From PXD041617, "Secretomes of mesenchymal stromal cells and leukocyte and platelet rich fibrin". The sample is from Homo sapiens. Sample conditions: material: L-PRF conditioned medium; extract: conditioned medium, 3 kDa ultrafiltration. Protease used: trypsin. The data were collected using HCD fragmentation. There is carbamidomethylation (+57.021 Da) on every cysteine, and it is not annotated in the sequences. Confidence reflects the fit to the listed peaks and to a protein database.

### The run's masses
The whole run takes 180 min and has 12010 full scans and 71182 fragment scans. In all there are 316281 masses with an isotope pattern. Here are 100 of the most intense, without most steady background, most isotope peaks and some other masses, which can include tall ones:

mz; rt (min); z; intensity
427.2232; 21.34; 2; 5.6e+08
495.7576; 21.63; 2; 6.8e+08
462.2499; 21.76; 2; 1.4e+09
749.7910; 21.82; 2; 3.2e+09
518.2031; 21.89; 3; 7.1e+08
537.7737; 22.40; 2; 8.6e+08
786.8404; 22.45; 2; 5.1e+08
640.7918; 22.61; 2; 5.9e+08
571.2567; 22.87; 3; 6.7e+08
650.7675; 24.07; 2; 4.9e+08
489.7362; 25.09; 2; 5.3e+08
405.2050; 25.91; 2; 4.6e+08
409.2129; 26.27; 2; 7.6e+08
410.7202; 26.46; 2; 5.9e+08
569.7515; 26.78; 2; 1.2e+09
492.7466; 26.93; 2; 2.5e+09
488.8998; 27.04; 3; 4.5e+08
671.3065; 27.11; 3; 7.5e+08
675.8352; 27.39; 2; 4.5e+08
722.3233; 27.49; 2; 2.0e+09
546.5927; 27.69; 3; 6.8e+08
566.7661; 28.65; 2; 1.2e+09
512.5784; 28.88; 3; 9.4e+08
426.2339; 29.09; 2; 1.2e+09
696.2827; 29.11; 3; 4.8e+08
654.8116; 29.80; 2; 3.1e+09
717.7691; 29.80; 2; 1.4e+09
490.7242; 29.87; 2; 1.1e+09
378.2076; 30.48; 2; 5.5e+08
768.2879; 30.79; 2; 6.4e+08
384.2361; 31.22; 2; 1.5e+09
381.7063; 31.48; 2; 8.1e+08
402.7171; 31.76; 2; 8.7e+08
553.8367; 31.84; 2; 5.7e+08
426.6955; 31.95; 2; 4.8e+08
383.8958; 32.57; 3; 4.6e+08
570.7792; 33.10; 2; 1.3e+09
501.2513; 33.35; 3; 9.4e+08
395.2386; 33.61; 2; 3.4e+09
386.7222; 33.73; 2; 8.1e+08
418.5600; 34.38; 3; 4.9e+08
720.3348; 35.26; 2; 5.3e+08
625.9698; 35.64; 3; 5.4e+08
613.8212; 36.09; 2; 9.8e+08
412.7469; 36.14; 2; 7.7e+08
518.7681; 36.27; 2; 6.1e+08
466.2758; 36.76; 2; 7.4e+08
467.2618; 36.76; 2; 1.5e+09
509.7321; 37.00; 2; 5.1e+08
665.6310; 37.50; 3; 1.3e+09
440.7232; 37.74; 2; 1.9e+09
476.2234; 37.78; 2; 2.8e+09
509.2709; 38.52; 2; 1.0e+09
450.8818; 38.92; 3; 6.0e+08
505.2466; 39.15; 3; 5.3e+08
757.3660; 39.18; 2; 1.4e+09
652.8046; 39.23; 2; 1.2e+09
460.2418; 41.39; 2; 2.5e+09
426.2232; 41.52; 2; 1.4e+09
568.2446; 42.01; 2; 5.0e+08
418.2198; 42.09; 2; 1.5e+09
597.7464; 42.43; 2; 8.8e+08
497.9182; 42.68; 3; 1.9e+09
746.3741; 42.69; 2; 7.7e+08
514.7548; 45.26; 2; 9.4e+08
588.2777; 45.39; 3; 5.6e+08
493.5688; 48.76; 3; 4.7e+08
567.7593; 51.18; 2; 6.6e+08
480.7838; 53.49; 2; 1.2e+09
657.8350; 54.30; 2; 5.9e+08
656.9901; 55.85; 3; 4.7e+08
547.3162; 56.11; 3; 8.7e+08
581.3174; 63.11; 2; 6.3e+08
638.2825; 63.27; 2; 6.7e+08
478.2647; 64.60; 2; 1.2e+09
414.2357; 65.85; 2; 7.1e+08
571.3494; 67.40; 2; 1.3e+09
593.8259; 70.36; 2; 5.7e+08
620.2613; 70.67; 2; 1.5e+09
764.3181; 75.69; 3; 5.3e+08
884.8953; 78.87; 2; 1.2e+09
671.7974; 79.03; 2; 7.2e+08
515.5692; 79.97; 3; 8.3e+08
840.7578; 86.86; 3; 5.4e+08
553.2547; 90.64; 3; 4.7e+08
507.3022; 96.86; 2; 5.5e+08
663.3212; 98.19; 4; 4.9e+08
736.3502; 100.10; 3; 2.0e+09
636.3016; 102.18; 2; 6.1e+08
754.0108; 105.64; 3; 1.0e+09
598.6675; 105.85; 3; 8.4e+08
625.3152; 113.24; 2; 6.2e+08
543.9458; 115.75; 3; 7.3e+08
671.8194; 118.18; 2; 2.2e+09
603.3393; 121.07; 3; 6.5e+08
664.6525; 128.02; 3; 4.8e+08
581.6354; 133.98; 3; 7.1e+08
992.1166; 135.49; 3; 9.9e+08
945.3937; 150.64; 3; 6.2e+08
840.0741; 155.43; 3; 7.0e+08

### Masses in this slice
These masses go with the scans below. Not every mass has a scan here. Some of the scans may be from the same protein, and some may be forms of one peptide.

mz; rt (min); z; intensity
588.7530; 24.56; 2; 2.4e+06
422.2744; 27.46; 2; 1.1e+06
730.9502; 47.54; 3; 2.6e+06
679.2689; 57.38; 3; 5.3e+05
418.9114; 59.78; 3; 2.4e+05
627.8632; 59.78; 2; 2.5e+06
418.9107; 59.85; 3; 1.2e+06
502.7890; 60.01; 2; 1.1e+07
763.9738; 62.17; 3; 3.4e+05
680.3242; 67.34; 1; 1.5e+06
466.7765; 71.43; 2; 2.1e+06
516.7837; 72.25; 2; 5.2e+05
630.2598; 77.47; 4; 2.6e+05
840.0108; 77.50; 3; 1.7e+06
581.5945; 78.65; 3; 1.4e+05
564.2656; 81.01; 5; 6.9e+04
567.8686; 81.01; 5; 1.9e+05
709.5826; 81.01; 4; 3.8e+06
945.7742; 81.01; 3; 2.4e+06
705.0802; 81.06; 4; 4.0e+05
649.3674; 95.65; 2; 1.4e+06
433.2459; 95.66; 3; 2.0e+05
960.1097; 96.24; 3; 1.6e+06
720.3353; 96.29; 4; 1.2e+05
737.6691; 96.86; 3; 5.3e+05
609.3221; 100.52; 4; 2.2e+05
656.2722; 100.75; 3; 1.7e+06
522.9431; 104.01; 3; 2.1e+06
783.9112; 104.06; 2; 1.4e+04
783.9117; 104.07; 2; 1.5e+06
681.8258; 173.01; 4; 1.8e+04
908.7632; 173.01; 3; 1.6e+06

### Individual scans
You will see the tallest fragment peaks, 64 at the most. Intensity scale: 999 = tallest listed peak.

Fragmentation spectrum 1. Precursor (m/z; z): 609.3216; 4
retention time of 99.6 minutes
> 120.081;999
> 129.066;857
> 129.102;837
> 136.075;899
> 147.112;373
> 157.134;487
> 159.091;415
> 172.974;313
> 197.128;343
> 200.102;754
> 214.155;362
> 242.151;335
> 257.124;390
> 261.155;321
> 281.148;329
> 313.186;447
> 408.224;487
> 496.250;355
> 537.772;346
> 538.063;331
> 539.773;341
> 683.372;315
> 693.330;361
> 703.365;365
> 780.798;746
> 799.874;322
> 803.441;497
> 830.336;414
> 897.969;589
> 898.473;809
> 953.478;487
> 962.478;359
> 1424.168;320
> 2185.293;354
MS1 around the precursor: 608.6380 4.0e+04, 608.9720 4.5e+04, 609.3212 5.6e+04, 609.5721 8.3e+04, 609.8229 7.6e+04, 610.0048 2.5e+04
Assignment: AGAQALQLFESHAGHLGPQLFNK
Estimated confidence: 90%
Could also be: none
Source protein: Uroporphyrinogen decarboxylase (UROD, P06132)
Peaks accounted for: 120.081 imm F, 129.066 b2, 129.102 y1-H2O, 147.112 y1, 200.102 b3, 257.124 internal GAQ, 261.155 y2, 313.186 internal QAL, 408.224 y3, 703.365 y13(2+), 803.441 y7, 897.969 y16(2+), 898.473 y16(2+) M+1, 953.478 y17-NH3(2+)

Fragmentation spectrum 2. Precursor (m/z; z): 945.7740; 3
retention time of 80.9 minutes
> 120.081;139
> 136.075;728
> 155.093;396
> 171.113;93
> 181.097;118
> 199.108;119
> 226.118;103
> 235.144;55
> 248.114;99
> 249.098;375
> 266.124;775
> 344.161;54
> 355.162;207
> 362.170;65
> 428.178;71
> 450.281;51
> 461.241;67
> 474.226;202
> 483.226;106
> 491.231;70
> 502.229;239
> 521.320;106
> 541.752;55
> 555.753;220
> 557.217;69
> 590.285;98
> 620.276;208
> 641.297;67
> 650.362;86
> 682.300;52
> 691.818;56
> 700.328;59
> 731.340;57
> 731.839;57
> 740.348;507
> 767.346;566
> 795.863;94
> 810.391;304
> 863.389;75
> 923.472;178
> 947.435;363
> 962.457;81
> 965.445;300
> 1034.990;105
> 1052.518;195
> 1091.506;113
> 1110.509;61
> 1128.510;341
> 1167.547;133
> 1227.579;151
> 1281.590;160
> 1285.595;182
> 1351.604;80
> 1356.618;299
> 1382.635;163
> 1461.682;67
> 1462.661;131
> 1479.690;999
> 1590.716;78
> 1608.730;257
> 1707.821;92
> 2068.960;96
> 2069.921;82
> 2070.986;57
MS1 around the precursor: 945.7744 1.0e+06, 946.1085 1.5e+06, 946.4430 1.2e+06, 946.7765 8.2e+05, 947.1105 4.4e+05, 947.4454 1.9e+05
Assignment: HQPQEFPTYVEPTNDEICEAFRK
Estimated confidence: 99%
Could also be: none
Source protein: Vitamin D-binding protein (GC, P02774)
Peaks accounted for: 120.081 imm F, 136.075 imm Y, 171.113 internal PT-CO, 181.097 internal PT-H2O, 199.108 internal PT, 226.118 internal QP, 248.114 b2-H2O, 249.098 b2-NH3, 266.124 b2, 344.161 internal PTY-H2O, 355.162 internal PQE, 362.170 internal PTY, 428.178 internal PTND, 450.281 y3, 461.241 internal PTYV, 474.226 b8-H2O(2+), 483.226 b8(2+), 491.231 b4, 502.229 internal PQEF, 521.320 y4, 555.753 b9-H2O(2+), 557.217 internal PTNDE, 590.285 internal PTYVE, 620.276 b5, 641.297 y10(2+), 650.362 y5, 691.818 y11(2+), 700.328 internal PQEFPT, 731.340 y12-H2O(2+), 731.839 y12-NH3(2+), 740.348 y12(2+), 767.346 b6, 795.863 y13-H2O(2+), 810.391 y6, 923.472 y7, 947.435 b8-H2O, 965.445 b8, 1034.990 y17(2+), 1052.518 y8, 1110.509 b9-H2O, 1128.510 b9, 1167.547 y9, 1227.579 b10, 1281.590 y10, 1285.595 y21(2+), 1356.618 b11, 1382.635 y11, 1461.682 y12-H2O, 1462.661 y12-NH3, 1479.690 y12, 1590.716 y13-H2O, 1608.730 y13, 2068.960 y17

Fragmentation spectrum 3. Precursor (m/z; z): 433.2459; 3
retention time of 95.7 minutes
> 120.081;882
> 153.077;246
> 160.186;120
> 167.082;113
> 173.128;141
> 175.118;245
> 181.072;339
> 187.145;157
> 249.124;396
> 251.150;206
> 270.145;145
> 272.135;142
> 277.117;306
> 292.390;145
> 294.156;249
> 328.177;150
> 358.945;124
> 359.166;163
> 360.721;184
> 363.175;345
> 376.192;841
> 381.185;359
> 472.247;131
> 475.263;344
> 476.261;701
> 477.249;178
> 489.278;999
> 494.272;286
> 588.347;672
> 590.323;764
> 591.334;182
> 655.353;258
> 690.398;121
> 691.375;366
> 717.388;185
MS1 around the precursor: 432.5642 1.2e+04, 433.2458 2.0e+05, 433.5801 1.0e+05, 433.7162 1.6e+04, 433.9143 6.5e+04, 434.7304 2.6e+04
Assignment: (carb)-HLSLLTTLSNR
Estimated confidence: 85%
Could also be: none
Source protein: Vitamin D-binding protein (GC, P02774)
Peaks accounted for: 153.077 a1, 175.118 y1, 181.072 b1, 272.135 y2-NH3, 294.156 b2, 359.166 y3-NH3, 363.175 b3-H2O, 376.192 y3, 381.185 b3, 472.247 y4-NH3, 476.261 b4-H2O, 489.278 y4, 494.272 b4, 590.323 y5, 690.398 b6-H2O, 691.375 y6

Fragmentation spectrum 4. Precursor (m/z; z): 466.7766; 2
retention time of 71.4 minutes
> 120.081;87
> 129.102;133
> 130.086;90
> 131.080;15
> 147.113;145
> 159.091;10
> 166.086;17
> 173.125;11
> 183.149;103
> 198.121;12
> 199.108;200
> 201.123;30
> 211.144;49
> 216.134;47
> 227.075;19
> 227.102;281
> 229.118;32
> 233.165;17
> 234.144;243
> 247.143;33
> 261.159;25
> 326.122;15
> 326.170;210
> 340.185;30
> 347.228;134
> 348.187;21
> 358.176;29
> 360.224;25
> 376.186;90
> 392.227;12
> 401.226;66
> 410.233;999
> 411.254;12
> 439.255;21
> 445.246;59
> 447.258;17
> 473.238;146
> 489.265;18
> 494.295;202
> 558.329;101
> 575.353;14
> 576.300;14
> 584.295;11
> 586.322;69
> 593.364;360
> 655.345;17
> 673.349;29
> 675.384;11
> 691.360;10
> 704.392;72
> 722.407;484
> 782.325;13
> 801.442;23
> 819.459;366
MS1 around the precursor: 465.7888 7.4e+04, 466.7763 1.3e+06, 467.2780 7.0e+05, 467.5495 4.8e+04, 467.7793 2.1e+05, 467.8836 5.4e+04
Assignment: LPEVFLSK
Estimated confidence: 99%
Could also be: none
Source protein: Vitamin D-binding protein (GC, P02774)
Peaks accounted for: 120.081 imm F, 129.102 y1-H2O, 130.086 y1-NH3, 147.113 y1, 183.149 a2, 199.108 internal PE-CO, 201.123 internal LS, 211.144 b2, 216.134 y2-H2O, 227.102 internal PE, 229.118 internal EV, 233.165 internal FL-CO, 234.144 y2, 247.143 internal VF, 261.159 internal FL, 326.170 internal PEV, 340.185 b3, 347.228 y3, 358.176 internal EVF-H2O, 360.224 internal VFL, 376.186 internal EVF, 401.226 y7-H2O(2+), 410.233 y7(2+), 439.255 b4, 447.258 internal VFLS, 473.238 internal PEVF, 494.295 y4, 558.329 a5, 575.353 y5-H2O, 586.322 b5, 593.364 y5, 673.349 internal PEVFLS, 704.392 y6-H2O, 722.407 y6, 801.442 y7-H2O, 819.459 y7

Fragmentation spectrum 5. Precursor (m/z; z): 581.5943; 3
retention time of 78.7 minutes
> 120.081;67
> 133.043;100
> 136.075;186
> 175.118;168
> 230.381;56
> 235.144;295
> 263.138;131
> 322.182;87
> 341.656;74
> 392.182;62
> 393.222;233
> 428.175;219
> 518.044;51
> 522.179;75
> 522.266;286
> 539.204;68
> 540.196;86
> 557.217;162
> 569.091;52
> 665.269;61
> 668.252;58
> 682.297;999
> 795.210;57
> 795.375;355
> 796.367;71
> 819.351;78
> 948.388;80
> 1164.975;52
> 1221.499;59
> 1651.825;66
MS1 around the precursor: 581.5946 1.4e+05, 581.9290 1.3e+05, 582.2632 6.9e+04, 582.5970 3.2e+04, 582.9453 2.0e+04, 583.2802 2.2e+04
Assignment: YVEPTNDEICEAFR
Estimated confidence: 99%
Could also be: none
Source protein: Vitamin D-binding protein (GC, P02774)
Peaks accounted for: 120.081 imm F, 133.043 imm C(cam), 136.075 imm Y, 175.118 y1, 235.144 a2, 263.138 b2, 322.182 y2, 341.656 y5(2+), 392.182 b3, 393.222 y3, 428.175 internal PTND, 522.266 y4, 557.217 internal PTNDE, 665.269 y5-NH3, 682.297 y5, 795.375 y6, 819.351 b7, 948.388 b8, 1221.499 b10

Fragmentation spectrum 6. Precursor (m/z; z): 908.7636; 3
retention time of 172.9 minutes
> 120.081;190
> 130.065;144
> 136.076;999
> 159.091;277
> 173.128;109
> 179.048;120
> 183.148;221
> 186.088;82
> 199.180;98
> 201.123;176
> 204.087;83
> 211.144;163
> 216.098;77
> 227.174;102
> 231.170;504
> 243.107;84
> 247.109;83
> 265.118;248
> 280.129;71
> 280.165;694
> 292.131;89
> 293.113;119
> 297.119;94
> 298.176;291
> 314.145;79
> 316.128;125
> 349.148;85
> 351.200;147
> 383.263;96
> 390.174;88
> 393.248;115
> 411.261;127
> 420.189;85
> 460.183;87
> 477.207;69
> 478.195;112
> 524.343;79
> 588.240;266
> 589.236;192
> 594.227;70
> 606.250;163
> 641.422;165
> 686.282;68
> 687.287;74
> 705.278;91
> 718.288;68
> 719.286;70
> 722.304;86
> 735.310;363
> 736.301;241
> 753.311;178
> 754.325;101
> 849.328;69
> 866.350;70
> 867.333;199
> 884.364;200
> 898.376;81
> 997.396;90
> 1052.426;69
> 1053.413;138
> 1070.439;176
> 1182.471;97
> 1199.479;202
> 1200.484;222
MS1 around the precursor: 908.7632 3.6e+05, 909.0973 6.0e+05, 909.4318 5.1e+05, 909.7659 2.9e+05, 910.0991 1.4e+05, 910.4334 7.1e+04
Assignment: EYANQFMWEYSTNYGQAPLSLLV
Estimated confidence: 90%
Could also be: none
Source protein: Vitamin D-binding protein (GC, P02774)
Peaks accounted for: 120.081 imm F, 136.076 imm Y, 159.091 imm W, 173.128 internal LS-CO, 183.148 internal PL-CO, 186.088 internal AN, 199.180 internal LL-CO, 201.123 internal LS, 211.144 internal PL, 216.098 internal TN, 227.174 internal LL, 231.170 y2, 243.107 internal NQ, 265.118 a2, 280.165 internal PLS-H2O, 293.113 b2, 298.176 internal PLS, 314.145 internal ANQ, 316.128 internal WE, 349.148 internal YAN, 390.174 internal NQF, 411.261 internal PLSL, 420.189 internal YGQA, 460.183 b4-H2O, 477.207 internal YANQ, 478.195 b4, 524.343 internal PLSLL, 588.240 b5-H2O, 606.250 b5, 641.422 y6, 735.310 b6-H2O, 753.311 b6, 866.350 b7-H2O, 867.333 b7-NH3, 884.364 b7, 1052.426 b8-H2O, 1053.413 b8-NH3, 1070.439 b8, 1199.479 b9, 1200.484 b9 M+1

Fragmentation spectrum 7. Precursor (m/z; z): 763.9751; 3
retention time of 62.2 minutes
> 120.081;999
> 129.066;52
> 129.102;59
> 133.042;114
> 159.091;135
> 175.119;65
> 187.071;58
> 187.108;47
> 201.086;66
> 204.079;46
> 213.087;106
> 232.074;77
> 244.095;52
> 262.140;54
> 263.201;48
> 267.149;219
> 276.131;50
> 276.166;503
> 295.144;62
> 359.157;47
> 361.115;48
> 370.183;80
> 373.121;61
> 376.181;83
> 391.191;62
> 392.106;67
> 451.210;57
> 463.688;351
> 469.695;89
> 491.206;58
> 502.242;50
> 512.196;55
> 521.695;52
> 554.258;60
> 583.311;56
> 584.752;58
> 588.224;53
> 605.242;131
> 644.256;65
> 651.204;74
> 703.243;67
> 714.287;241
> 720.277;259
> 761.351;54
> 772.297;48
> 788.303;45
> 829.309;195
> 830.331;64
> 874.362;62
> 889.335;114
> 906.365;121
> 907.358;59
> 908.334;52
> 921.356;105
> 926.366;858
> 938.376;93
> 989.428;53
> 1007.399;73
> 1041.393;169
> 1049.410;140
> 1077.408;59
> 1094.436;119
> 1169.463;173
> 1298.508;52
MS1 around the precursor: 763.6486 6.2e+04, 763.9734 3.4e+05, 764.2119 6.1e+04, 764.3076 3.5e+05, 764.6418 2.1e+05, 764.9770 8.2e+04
Assignment: VSLTEACCAEGADPDCYDTR
Estimated confidence: 99%
Could also be: none
Source protein: Vitamin D-binding protein (GC, P02774)
Peaks accounted for: 133.042 imm C(cam), 175.119 y1, 187.108 b2, 244.095 internal GAD, 276.166 y2, 361.115 internal EAC, 373.121 internal PDC, 391.191 y3, 392.106 internal ACC, 463.688 y7(2+), 512.196 y8-H2O(2+), 554.258 y4, 583.311 b6-H2O, 651.204 internal PDCYD, 714.287 y5, 761.351 b7, 829.309 y6, 926.366 y7, 1041.393 y8, 1169.463 y10

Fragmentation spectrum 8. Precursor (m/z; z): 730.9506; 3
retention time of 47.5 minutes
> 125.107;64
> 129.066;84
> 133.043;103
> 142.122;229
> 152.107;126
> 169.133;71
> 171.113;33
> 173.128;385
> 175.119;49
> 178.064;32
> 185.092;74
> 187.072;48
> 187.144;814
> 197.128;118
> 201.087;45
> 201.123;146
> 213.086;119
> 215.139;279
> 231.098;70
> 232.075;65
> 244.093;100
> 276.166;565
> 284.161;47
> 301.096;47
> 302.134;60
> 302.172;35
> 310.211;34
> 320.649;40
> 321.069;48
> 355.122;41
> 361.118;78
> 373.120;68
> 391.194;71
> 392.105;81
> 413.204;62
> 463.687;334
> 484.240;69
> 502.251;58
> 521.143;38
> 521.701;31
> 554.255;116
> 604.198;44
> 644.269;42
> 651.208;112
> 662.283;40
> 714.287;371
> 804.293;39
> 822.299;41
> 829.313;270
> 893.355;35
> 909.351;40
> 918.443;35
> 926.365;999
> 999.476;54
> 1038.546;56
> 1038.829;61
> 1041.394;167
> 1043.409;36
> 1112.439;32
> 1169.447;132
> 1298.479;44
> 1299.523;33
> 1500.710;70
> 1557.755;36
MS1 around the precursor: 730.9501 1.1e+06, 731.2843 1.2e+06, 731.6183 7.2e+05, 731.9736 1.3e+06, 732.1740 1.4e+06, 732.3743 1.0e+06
Against scan 7, this peptide measures about 99.07 Da lighter. The peaks in common include that scan's y3, y4, y5, y6, y7, y7(2+), y8 and y10. Moved by the same mass: that scan's b7 to 662.283 (b6 here).
Assignment: SLTEACCAEGADPDCYDTR
Estimated confidence: 99%
Could also be: none
Source protein: Vitamin D-binding protein (GC, P02774)
Peaks accounted for: 129.066 internal GA, 133.043 imm C(cam), 173.128 a2, 175.119 y1, 185.092 internal DP-CO, 187.072 internal EG, 187.144 internal LT-CO, 197.128 internal LT-H2O, 201.087 internal EA, 201.123 b2, 213.086 internal DP, 215.139 internal LT, 231.098 internal TE, 232.075 internal AC, 244.093 internal GAD, 276.166 y2, 284.161 b3-H2O, 302.134 internal TEA, 302.172 b3, 321.069 internal CC, 361.118 internal EAC, 373.120 internal PDC, 391.194 y3, 392.105 internal ACC, 413.204 b4-H2O, 463.687 y7(2+), 484.240 b5-H2O, 502.251 b5, 554.255 y4, 644.269 b6-H2O, 651.208 internal PDCYD, 662.283 b6, 714.287 y5, 804.293 b7-H2O, 829.313 y6, 893.355 b8, 909.351 y7-NH3, 926.365 y7, 1041.394 y8, 1043.409 y18-H2O(2+), 1112.439 y9, 1169.447 y10

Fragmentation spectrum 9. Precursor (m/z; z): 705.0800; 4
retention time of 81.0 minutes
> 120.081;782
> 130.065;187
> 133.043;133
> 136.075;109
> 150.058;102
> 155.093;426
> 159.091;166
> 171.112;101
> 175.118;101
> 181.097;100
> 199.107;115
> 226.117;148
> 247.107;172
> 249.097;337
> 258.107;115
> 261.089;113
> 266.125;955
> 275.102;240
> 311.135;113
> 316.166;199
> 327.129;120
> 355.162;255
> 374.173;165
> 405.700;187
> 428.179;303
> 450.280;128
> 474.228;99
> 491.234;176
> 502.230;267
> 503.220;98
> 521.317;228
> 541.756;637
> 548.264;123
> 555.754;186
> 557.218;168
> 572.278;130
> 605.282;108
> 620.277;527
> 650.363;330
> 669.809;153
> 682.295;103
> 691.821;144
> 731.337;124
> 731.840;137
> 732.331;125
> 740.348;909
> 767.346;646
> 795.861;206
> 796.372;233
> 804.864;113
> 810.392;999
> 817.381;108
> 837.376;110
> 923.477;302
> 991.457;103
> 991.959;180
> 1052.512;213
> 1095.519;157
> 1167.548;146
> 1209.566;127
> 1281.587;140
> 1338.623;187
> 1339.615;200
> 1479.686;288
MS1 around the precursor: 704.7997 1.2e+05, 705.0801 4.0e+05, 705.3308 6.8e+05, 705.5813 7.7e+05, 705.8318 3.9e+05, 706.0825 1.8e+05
Compared with scan 2, this peptide measures about 18.01 Da lighter. Recurring here: scan 2's y6, y7, y8, y9, y10, y11(2+), y12 and y12(2+). Shifted by that mass: that scan's b10 to 1209.566.
Assignment: HQPQEFPT(-h2o)YVEPTNDEICEAFRK
Estimated confidence: 85%
Could also be: none
Source protein: Vitamin D-binding protein (GC, P02774)
Peaks accounted for: 120.081 imm F, 133.043 imm C(cam), 136.075 imm Y, 171.112 internal PT-CO, 181.097 internal PT(-h2o), 199.107 internal PT, 226.117 internal QP, 247.107 internal T(-h2o)Y, 249.097 b2-NH3, 258.107 internal QE, 266.125 b2, 355.162 internal PQE, 374.173 internal EFP, 405.700 y6(2+), 428.179 internal PTND, 450.280 y3, 491.234 b4, 502.230 internal PQEF, 521.317 y4, 555.754 b9(2+), 557.218 internal PTNDE, 605.282 b10(2+), 620.277 b5, 650.363 y5, 669.809 b11(2+), 691.821 y11(2+), 731.337 y12-H2O(2+), 731.840 y12-NH3(2+), 740.348 y12(2+), 767.346 b6, 795.861 y13-H2O(2+), 804.864 y13(2+), 810.392 y6, 923.477 y7, 1052.512 y8, 1167.548 y9, 1209.566 b10, 1281.587 y10, 1479.686 y12

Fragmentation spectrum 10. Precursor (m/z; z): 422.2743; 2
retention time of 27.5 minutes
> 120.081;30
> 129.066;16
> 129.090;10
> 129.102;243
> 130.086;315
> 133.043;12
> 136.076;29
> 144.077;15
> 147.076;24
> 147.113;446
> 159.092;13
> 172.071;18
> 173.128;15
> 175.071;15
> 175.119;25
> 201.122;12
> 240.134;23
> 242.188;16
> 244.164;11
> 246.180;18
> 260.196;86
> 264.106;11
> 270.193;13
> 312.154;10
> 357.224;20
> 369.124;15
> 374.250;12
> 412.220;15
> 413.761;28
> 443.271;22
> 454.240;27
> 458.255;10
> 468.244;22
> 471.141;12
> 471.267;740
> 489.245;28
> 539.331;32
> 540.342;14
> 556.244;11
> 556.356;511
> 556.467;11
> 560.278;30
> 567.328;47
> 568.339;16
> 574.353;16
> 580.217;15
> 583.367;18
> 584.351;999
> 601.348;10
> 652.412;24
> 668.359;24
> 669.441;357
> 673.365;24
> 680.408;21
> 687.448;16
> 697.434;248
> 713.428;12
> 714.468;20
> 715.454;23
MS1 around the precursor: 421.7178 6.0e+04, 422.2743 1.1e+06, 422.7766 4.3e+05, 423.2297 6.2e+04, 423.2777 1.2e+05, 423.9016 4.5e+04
Assignment: RLSNLIK
Estimated confidence: 99%
Could also be: none
Source protein: Vitamin D-binding protein (GC, P02774)
Peaks accounted for: 129.102 y1-H2O, 130.086 y1-NH3, 147.113 y1, 173.128 internal LS-CO, 201.122 internal LS, 242.188 y2-H2O, 244.164 y4(2+), 260.196 y2, 270.193 b2, 357.224 b3, 413.761 prec-NH3(2+), 443.271 a4, 454.240 b4-NH3, 471.267 b4, 556.356 a5, 567.328 b5-NH3, 574.353 y5, 584.351 b5, 669.441 a6, 680.408 b6-NH3, 697.434 b6

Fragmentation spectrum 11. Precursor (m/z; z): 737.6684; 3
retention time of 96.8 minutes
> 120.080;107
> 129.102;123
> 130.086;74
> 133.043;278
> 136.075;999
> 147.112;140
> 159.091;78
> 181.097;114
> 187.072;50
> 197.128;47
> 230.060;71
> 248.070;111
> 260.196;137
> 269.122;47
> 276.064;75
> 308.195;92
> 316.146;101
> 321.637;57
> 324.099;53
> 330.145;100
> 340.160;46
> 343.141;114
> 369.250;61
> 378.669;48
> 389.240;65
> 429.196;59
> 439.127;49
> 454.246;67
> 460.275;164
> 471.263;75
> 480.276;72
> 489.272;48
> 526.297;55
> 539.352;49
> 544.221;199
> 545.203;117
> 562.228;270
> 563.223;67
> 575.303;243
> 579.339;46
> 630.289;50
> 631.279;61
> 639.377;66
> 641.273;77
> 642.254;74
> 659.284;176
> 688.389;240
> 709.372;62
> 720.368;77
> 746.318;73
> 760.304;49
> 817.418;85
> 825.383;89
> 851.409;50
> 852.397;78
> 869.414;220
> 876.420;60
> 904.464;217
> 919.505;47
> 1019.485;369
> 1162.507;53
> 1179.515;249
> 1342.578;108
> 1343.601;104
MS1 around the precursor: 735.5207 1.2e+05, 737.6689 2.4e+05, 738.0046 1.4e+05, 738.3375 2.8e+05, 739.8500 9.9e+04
Assignment: CSINSPPLYCDSEIDAELK
Estimated confidence: 99%
Could also be: none
Source protein: Vitamin D-binding protein (GC, P02774)
Peaks accounted for: 129.102 y1-H2O, 130.086 y1-NH3, 133.043 a1, 136.075 imm Y, 147.112 y1, 187.072 internal DA, 230.060 b2-H2O, 248.070 b2, 260.196 y2, 276.064 internal CD, 308.195 internal PPL, 324.099 internal YC, 343.141 b3-H2O, 389.240 y3, 429.196 internal EIDA, 439.127 internal YCD, 460.275 y4, 544.221 b5-H2O, 545.203 b5-NH3, 562.228 b5, 575.303 y5, 641.273 b6-H2O, 642.254 b6-NH3, 659.284 b6, 688.389 y6, 746.318 internal PPLYCD, 817.418 y7, 825.383 y14(2+), 851.409 b8-H2O, 852.397 b8-NH3, 869.414 b8, 904.464 y8, 1019.485 y9, 1179.515 y10, 1342.578 y11

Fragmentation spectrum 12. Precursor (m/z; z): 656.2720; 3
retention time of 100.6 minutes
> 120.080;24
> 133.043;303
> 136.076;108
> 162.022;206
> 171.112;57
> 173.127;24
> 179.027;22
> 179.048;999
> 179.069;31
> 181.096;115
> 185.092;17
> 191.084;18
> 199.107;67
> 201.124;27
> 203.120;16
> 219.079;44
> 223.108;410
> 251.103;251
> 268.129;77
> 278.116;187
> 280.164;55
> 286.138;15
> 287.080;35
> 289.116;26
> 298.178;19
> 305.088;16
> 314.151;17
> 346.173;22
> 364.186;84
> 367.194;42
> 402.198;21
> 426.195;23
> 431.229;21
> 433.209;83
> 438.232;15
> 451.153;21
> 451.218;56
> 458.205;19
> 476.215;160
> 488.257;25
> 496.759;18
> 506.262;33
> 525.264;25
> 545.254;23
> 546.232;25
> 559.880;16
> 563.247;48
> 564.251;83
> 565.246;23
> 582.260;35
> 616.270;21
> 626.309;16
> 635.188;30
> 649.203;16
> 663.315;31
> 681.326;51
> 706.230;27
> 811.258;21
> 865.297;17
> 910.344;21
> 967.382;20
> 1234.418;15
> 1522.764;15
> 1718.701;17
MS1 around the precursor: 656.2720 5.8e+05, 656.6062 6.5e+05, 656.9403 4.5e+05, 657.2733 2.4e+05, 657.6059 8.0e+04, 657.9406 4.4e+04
Assignment: SYLSMVGSCCTSASPTVC
Estimated confidence: 99%
Could also be: none
Source protein: Vitamin D-binding protein (GC, P02774)
Peaks accounted for: 133.043 imm C(cam), 136.076 imm Y, 171.112 internal PT-CO, 173.127 internal LS-CO, 179.048 y1, 181.096 internal PT-H2O, 185.092 internal SP, 191.084 internal SM-CO, 199.107 internal PT, 201.124 internal LS, 219.079 internal SM, 223.108 a2, 251.103 b2, 268.129 internal SPT-H2O, 278.116 y2, 280.164 internal PTV-H2O, 286.138 internal SPT, 287.080 internal GSC-H2O, 298.178 internal PTV, 305.088 internal GSC, 346.173 b3-H2O, 364.186 b3, 431.229 internal LSMV, 433.209 b4-H2O, 451.218 b4, 458.205 y4-H2O, 476.215 y4, 563.247 y5, 564.251 b5-H2O, 582.260 b5, 616.270 y6-H2O, 663.315 b6-H2O, 681.326 b6

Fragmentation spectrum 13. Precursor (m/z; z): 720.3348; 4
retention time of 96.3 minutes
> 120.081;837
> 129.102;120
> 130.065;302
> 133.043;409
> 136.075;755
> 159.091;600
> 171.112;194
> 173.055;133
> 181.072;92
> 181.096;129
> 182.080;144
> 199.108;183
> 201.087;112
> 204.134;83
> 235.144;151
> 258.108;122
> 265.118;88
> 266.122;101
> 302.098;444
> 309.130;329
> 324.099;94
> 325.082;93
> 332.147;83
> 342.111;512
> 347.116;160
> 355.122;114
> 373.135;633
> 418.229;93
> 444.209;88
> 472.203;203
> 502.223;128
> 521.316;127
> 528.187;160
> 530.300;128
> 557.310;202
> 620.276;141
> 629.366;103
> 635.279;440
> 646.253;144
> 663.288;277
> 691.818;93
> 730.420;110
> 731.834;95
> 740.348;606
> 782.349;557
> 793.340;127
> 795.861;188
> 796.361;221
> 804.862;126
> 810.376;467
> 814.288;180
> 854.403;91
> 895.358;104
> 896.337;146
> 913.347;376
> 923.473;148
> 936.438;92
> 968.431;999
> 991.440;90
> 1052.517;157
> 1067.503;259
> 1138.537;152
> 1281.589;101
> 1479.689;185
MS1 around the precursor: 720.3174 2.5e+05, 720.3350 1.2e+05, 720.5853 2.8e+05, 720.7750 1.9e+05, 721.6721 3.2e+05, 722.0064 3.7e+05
Relative to scan 2, the neutral mass is about 43.01 Da heavier. The peaks in common include scan 2's y4, y7, y8, y10, y11(2+), y12 and y12(2+). Moved by the same mass: that scan's b2 to 309.130, b5 to 663.288.
Assignment: (carb)-HQPQEFPTYVEPTNDEICEAFRK
Estimated confidence: 85%
Could also be: none
Source protein: Vitamin D-binding protein (GC, P02774)
Peaks accounted for: 120.081 imm F, 129.102 y1-H2O, 133.043 imm C(cam), 136.075 imm Y, 181.072 b1, 309.130 b2, 332.147 b5(2+), 472.203 internal NDEI, 521.316 y4, 646.253 b5-NH3, 663.288 b5, 691.818 y11(2+), 731.834 y12-NH3(2+), 740.348 y12(2+), 782.349 y19(3+), 793.340 b6-NH3, 795.861 y13-H2O(2+), 796.361 y13-NH3(2+), 804.862 y13(2+), 854.403 y14(2+), 923.473 y7, 991.440 b8-NH3, 1052.517 y8, 1281.589 y10, 1479.689 y12

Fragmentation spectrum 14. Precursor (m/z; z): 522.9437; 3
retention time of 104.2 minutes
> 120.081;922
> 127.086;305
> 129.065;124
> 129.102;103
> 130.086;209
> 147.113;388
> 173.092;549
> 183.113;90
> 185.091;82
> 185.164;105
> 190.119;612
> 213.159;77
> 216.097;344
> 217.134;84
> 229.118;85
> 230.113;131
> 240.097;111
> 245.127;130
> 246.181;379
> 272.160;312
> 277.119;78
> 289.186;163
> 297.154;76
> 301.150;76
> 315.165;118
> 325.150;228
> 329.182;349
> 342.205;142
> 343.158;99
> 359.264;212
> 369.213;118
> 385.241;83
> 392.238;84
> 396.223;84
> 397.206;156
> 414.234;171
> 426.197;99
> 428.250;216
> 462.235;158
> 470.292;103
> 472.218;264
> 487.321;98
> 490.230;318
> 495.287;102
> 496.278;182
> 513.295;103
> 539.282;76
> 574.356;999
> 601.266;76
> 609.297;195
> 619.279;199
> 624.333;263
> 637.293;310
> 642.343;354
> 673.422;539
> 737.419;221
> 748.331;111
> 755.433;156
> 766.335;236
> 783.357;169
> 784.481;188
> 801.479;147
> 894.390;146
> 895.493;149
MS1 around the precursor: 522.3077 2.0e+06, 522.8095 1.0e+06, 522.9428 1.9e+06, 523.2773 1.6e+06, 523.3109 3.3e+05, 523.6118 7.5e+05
Assignment: FPSGTFEQVSQLVK
Estimated confidence: 98%
Could also be: none
Source protein: Vitamin D-binding protein (GC, P02774)
Peaks accounted for: 120.081 imm F, 129.102 y1-H2O, 130.086 y1-NH3, 147.113 y1, 185.091 internal PS, 185.164 internal LV-CO, 213.159 internal LV, 216.097 internal SQ, 217.134 a2, 245.127 b2, 246.181 y2, 277.119 internal FE, 297.154 internal QVS-H2O, 315.165 internal QVS, 329.182 internal SQL, 343.158 internal PSGT, 359.264 y3, 392.238 y7-H2O(2+), 428.250 internal VSQL, 462.235 a5, 470.292 y4-NH3, 472.218 b5-H2O, 487.321 y4, 490.230 b5, 574.356 y5, 609.297 a6, 619.279 b6-H2O, 637.293 b6, 673.422 y6, 748.331 b7-H2O, 766.335 b7, 801.479 y7, 894.390 b8

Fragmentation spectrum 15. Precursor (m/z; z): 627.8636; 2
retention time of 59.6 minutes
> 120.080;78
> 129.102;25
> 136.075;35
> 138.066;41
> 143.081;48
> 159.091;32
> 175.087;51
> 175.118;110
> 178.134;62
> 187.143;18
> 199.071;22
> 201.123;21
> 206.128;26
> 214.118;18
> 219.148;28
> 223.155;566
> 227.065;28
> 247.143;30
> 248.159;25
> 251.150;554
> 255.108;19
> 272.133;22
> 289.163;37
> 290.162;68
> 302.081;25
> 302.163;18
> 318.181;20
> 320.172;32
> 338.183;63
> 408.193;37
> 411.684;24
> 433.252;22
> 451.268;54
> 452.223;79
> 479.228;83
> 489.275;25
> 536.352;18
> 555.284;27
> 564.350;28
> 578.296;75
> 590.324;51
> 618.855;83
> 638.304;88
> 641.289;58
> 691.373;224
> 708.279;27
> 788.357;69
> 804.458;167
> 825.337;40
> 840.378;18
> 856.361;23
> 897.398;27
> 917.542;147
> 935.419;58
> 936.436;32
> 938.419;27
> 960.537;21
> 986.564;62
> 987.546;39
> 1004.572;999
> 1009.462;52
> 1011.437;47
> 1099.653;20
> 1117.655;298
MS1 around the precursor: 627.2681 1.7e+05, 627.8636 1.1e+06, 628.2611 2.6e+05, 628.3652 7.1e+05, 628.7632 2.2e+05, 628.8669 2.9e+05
Relative to scan 3, this peptide measures about 43.00 Da lighter. Recurring here: scan 3's y1, y4, y5 and y6. Shifted by that mass: scan 3's b2 to 251.150, b3 to 338.183, b4 to 451.268.
Assignment: HLSLLTTLSNR
Estimated confidence: 99%
Could also be: none
Source protein: Vitamin D-binding protein (GC, P02774)
Peaks accounted for: 175.118 y1, 201.123 internal LS, 223.155 a2, 251.150 b2, 272.133 y2-NH3, 289.163 y2, 320.172 b3-H2O, 338.183 b3, 433.252 b4-H2O, 451.268 b4, 489.275 y4, 536.352 a5, 564.350 b5, 590.324 y5, 618.855 prec-H2O(2+), 691.373 y6, 804.458 y7, 917.542 y8, 986.564 y9-H2O, 987.546 y9-NH3, 1004.572 y9, 1099.653 y10-H2O, 1117.655 y10

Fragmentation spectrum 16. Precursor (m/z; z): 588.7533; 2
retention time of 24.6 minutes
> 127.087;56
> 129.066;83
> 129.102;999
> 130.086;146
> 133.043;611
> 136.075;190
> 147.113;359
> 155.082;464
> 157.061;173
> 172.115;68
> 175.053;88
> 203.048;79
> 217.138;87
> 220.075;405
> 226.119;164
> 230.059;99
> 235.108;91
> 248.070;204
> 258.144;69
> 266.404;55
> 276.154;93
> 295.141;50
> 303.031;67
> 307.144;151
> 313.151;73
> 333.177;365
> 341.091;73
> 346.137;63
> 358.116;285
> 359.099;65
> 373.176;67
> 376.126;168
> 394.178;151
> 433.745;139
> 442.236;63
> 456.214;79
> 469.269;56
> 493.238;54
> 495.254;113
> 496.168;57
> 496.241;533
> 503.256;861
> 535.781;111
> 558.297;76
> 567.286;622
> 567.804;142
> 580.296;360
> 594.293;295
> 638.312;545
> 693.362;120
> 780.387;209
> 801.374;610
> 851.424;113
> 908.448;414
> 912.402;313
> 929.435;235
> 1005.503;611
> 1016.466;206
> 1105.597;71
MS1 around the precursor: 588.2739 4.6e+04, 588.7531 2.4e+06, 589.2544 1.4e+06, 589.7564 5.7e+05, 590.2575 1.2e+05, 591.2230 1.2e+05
Assignment: CSQYAAYGEK
Estimated confidence: 99%
Could also be: none
Source protein: Vitamin D-binding protein (GC, P02774)
Peaks accounted for: 129.102 y1-H2O, 130.086 y1-NH3, 133.043 a1, 136.075 imm Y, 147.113 y1, 220.075 a2, 230.059 b2-H2O, 235.108 internal YA, 248.070 b2, 258.144 y2-H2O, 276.154 y2, 333.177 y3, 358.116 b3-H2O, 359.099 b3-NH3, 376.126 b3, 456.214 y8-H2O(2+), 496.241 y4, 567.286 y5, 638.312 y6, 801.374 y7, 912.402 y8-NH3, 929.435 y8, 1016.466 y9

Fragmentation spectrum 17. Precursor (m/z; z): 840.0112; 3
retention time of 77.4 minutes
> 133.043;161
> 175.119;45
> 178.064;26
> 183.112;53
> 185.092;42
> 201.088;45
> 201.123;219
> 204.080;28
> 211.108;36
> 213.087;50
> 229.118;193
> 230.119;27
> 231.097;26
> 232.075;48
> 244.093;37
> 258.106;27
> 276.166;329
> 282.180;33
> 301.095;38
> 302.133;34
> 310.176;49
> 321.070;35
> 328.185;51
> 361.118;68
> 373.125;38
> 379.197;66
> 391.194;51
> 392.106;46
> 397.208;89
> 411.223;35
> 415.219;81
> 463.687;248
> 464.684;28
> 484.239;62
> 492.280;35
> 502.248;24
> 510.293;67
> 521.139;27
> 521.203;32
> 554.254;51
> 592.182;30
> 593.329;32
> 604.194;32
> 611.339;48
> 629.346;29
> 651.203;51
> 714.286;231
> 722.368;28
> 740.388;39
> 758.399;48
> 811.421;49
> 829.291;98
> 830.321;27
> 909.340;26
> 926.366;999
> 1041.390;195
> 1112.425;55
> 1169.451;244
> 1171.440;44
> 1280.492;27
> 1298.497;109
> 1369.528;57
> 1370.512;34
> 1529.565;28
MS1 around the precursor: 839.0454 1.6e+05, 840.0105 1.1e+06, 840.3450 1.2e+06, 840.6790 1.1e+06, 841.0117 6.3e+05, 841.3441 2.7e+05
Relative to scan 7, this peptide measures about 228.11 Da heavier. Recurring here: that scan's y2, y3, y4, y5, y7, y7(2+), y8 and y10. Shifted by that mass: scan 7's b2 to 415.219 (b4 here).
Assignment: EVVSLTEACCAEGADPDCYDTR
Estimated confidence: 99%
Could also be: none
Source protein: Vitamin D-binding protein (GC, P02774)
Peaks accounted for: 133.043 imm C(cam), 175.119 y1, 185.092 internal DP-CO, 201.088 internal EA, 201.123 a2, 204.080 internal AC-CO, 211.108 b2-H2O, 213.087 internal DP, 229.118 b2, 231.097 internal TE, 232.075 internal AC, 244.093 internal GAD, 258.106 internal AEG, 276.166 y2, 302.133 internal TEA, 310.176 b3-H2O, 321.070 internal CC, 328.185 b3, 361.118 internal EAC, 391.194 y3, 392.106 internal ACC, 397.208 b4-H2O, 415.219 b4, 463.687 y7(2+), 510.293 b5-H2O, 521.203 y8(2+), 554.254 y4, 611.339 b6-H2O, 629.346 b6, 651.203 internal PDCYD, 714.286 y5, 740.388 b7-H2O, 758.399 b7, 811.421 b8-H2O, 909.340 y7-NH3, 926.366 y7, 1041.390 y8, 1112.425 y9, 1169.451 y10, 1280.492 y11-H2O, 1298.497 y11, 1369.528 y12, 1529.565 y13

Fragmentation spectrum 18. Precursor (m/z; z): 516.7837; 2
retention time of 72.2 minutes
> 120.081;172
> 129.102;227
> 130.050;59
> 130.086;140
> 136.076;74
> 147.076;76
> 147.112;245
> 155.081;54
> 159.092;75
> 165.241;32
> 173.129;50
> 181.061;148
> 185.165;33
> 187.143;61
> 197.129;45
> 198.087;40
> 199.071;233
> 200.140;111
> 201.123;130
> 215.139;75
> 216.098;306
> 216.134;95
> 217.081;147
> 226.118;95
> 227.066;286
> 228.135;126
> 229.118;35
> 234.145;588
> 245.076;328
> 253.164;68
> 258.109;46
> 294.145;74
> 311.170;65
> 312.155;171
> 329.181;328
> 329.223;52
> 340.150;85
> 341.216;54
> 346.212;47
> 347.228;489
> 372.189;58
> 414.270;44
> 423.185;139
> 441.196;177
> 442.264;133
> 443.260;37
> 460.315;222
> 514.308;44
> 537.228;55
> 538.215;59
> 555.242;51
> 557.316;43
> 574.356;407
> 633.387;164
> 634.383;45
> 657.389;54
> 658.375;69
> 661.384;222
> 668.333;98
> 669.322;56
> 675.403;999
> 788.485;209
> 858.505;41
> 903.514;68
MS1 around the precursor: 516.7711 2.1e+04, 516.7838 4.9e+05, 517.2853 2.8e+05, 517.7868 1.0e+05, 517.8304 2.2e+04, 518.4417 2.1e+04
Assignment: EDITNILSK
Estimated confidence: 99%
Could also be: none
Source protein: Vitamin D-binding protein (GC, P02774)
Peaks accounted for: 129.102 y1-H2O, 130.086 y1-NH3, 147.112 y1, 173.129 internal LS-CO, 187.143 internal IT-CO, 197.129 internal IT-H2O, 198.087 internal TN-H2O, 200.140 internal NI-CO, 201.123 internal LS, 215.139 internal IT, 216.098 internal TN, 216.134 y2-H2O, 217.081 a2, 227.066 b2-H2O, 228.135 internal NI, 229.118 internal DI, 234.145 y2, 245.076 b2, 311.170 internal ITN-H2O, 329.181 internal ITN, 340.150 b3-H2O, 341.216 internal NIL, 347.228 y3, 441.196 b4-H2O, 442.264 internal ITNI, 460.315 y4, 555.242 b5-H2O, 574.356 y5, 657.389 y6-H2O, 658.375 y6-NH3, 675.403 y6, 788.485 y7, 903.514 y8

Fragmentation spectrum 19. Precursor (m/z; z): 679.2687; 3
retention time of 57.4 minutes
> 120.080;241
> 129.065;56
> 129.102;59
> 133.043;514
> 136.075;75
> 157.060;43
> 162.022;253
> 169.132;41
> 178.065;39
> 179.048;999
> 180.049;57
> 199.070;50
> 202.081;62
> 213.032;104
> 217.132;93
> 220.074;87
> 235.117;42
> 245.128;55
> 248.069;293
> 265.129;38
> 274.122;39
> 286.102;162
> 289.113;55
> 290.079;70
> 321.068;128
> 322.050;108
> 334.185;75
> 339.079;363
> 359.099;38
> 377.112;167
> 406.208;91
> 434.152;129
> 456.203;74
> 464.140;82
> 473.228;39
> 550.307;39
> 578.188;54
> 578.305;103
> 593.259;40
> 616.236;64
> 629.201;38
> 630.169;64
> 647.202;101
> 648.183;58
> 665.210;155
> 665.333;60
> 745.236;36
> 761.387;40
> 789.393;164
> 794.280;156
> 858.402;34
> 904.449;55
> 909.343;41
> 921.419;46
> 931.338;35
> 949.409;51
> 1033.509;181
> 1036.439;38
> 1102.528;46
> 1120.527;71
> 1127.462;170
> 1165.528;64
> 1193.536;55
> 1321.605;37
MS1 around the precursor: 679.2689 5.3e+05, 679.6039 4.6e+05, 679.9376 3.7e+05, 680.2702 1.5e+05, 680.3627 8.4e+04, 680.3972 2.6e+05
Assignment: SCESNSPFPVHPGTAECC
Estimated confidence: 99%
Could also be: none
Source protein: Vitamin D-binding protein (GC, P02774)
Peaks accounted for: 120.080 imm F, 133.043 imm C(cam), 179.048 y1, 202.081 internal SN, 217.132 internal PF-CO, 220.074 a2, 235.117 internal HP, 245.128 internal PF, 248.069 b2, 289.113 internal SNS, 290.079 internal CE, 321.068 y2-H2O, 334.185 internal PVH, 339.079 y2, 359.099 b3-H2O, 377.112 b3, 464.140 b4, 578.188 b5, 578.305 internal PFPVH, 616.236 internal PGTAEC, 647.202 b6-H2O, 794.280 y7, 909.343 b8, 931.338 y8, 1127.462 y10

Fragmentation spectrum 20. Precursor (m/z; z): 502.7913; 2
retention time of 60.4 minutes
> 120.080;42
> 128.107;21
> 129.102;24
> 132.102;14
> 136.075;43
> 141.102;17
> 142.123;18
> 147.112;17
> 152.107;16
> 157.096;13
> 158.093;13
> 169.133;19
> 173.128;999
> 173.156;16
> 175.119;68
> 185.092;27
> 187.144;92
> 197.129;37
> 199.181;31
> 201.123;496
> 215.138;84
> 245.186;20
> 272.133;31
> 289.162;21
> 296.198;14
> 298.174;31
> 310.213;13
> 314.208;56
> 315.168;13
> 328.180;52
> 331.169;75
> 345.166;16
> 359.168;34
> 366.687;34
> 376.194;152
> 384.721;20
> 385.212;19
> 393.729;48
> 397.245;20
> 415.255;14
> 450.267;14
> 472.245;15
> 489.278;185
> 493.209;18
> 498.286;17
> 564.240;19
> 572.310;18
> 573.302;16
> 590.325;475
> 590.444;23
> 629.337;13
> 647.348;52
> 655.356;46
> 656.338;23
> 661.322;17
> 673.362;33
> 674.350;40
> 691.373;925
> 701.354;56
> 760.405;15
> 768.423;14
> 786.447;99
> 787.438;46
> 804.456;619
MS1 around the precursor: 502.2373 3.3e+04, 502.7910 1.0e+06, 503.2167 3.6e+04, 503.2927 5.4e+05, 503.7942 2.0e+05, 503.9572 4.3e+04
Compared with scan 15, this peptide measures about 250.14 Da lighter. Recurring here: scan 15's y1, y2, y4, y5, y6 and y7. Shifted by that mass: scan 15's b4 to 201.123 (b2 here), b5 to 314.208 (b3 here).
Assignment: SLLTTLSNR
Estimated confidence: 99%
Could also be: none
Source protein: Vitamin D-binding protein (GC, P02774)
Peaks accounted for: 158.093 y1-NH3, 173.128 a2, 175.119 y1, 187.144 internal LT-CO, 197.129 internal LT-H2O, 201.123 b2, 215.138 internal LT, 272.133 y2-NH3, 289.162 y2, 296.198 b3-H2O, 314.208 b3, 315.168 internal LSN, 359.168 y3-NH3, 376.194 y3, 393.729 y7-H2O(2+), 397.245 b4-H2O, 415.255 b4, 450.267 y8-H2O(2+), 489.278 y4, 572.310 y5-H2O, 573.302 y5-NH3, 590.325 y5, 673.362 y6-H2O, 674.350 y6-NH3, 691.373 y6, 786.447 y7-H2O, 787.438 y7-NH3, 804.456 y7

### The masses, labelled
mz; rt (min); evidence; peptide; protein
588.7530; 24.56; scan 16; CSQYAAYGEK; GC
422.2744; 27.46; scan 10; RLSNLIK; GC
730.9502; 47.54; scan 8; SLTEACCAEGADPDCYDTR; GC
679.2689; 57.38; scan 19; SCESNSPFPVHPGTAECC; GC
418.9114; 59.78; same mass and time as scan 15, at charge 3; HLSLLTTLSNR; GC
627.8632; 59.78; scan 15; HLSLLTTLSNR; GC
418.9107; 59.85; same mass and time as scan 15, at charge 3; HLSLLTTLSNR; GC
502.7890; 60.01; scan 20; SLLTTLSNR; GC
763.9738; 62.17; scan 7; VSLTEACCAEGADPDCYDTR; GC
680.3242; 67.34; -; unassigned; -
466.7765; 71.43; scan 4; LPEVFLSK; GC
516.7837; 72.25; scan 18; EDITNILSK; GC
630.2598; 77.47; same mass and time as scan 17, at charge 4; EVVSLTEACCAEGADPDCYDTR; GC
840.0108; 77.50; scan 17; EVVSLTEACCAEGADPDCYDTR; GC
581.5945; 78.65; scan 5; YVEPTNDEICEAFR; GC
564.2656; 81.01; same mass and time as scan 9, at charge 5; HQPQEFPT(-h2o)YVEPTNDEICEAFRK; GC
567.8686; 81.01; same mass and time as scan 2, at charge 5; HQPQEFPTYVEPTNDEICEAFRK; GC
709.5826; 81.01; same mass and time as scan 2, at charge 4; HQPQEFPTYVEPTNDEICEAFRK; GC
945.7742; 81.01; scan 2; HQPQEFPTYVEPTNDEICEAFRK; GC
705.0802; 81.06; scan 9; HQPQEFPT(-h2o)YVEPTNDEICEAFRK; GC
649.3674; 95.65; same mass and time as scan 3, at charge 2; (carb)-HLSLLTTLSNR; GC
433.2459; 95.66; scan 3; (carb)-HLSLLTTLSNR; GC
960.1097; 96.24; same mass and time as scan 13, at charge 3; (carb)-HQPQEFPTYVEPTNDEICEAFRK; GC
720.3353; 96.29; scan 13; (carb)-HQPQEFPTYVEPTNDEICEAFRK; GC
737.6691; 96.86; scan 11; CSINSPPLYCDSEIDAELK; GC
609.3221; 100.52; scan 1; AGAQALQLFESHAGHLGPQLFNK; UROD
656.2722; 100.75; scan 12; SYLSMVGSCCTSASPTVC; GC
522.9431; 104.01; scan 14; FPSGTFEQVSQLVK; GC
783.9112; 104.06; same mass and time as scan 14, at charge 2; FPSGTFEQVSQLVK; GC
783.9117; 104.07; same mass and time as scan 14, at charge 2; FPSGTFEQVSQLVK; GC
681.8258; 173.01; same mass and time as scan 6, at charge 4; EYANQFMWEYSTNYGQAPLSLLV; GC
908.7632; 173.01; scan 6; EYANQFMWEYSTNYGQAPLSLLV; GC

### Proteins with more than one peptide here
- Scans 2, 3, 4, 5, 6, 7, 8, 9, 10, 11, 12, 13, 14, 15, 16, 17, 18, 19 and 20: 16 peptides of Vitamin D-binding protein (GC, P02774). These scans cover residues 52-87, 95-112, 128-150, 154-176, 181-198, 208-218, 220-229, 232-238, 256-264, 356-363 and 453-471 of its 474 residues.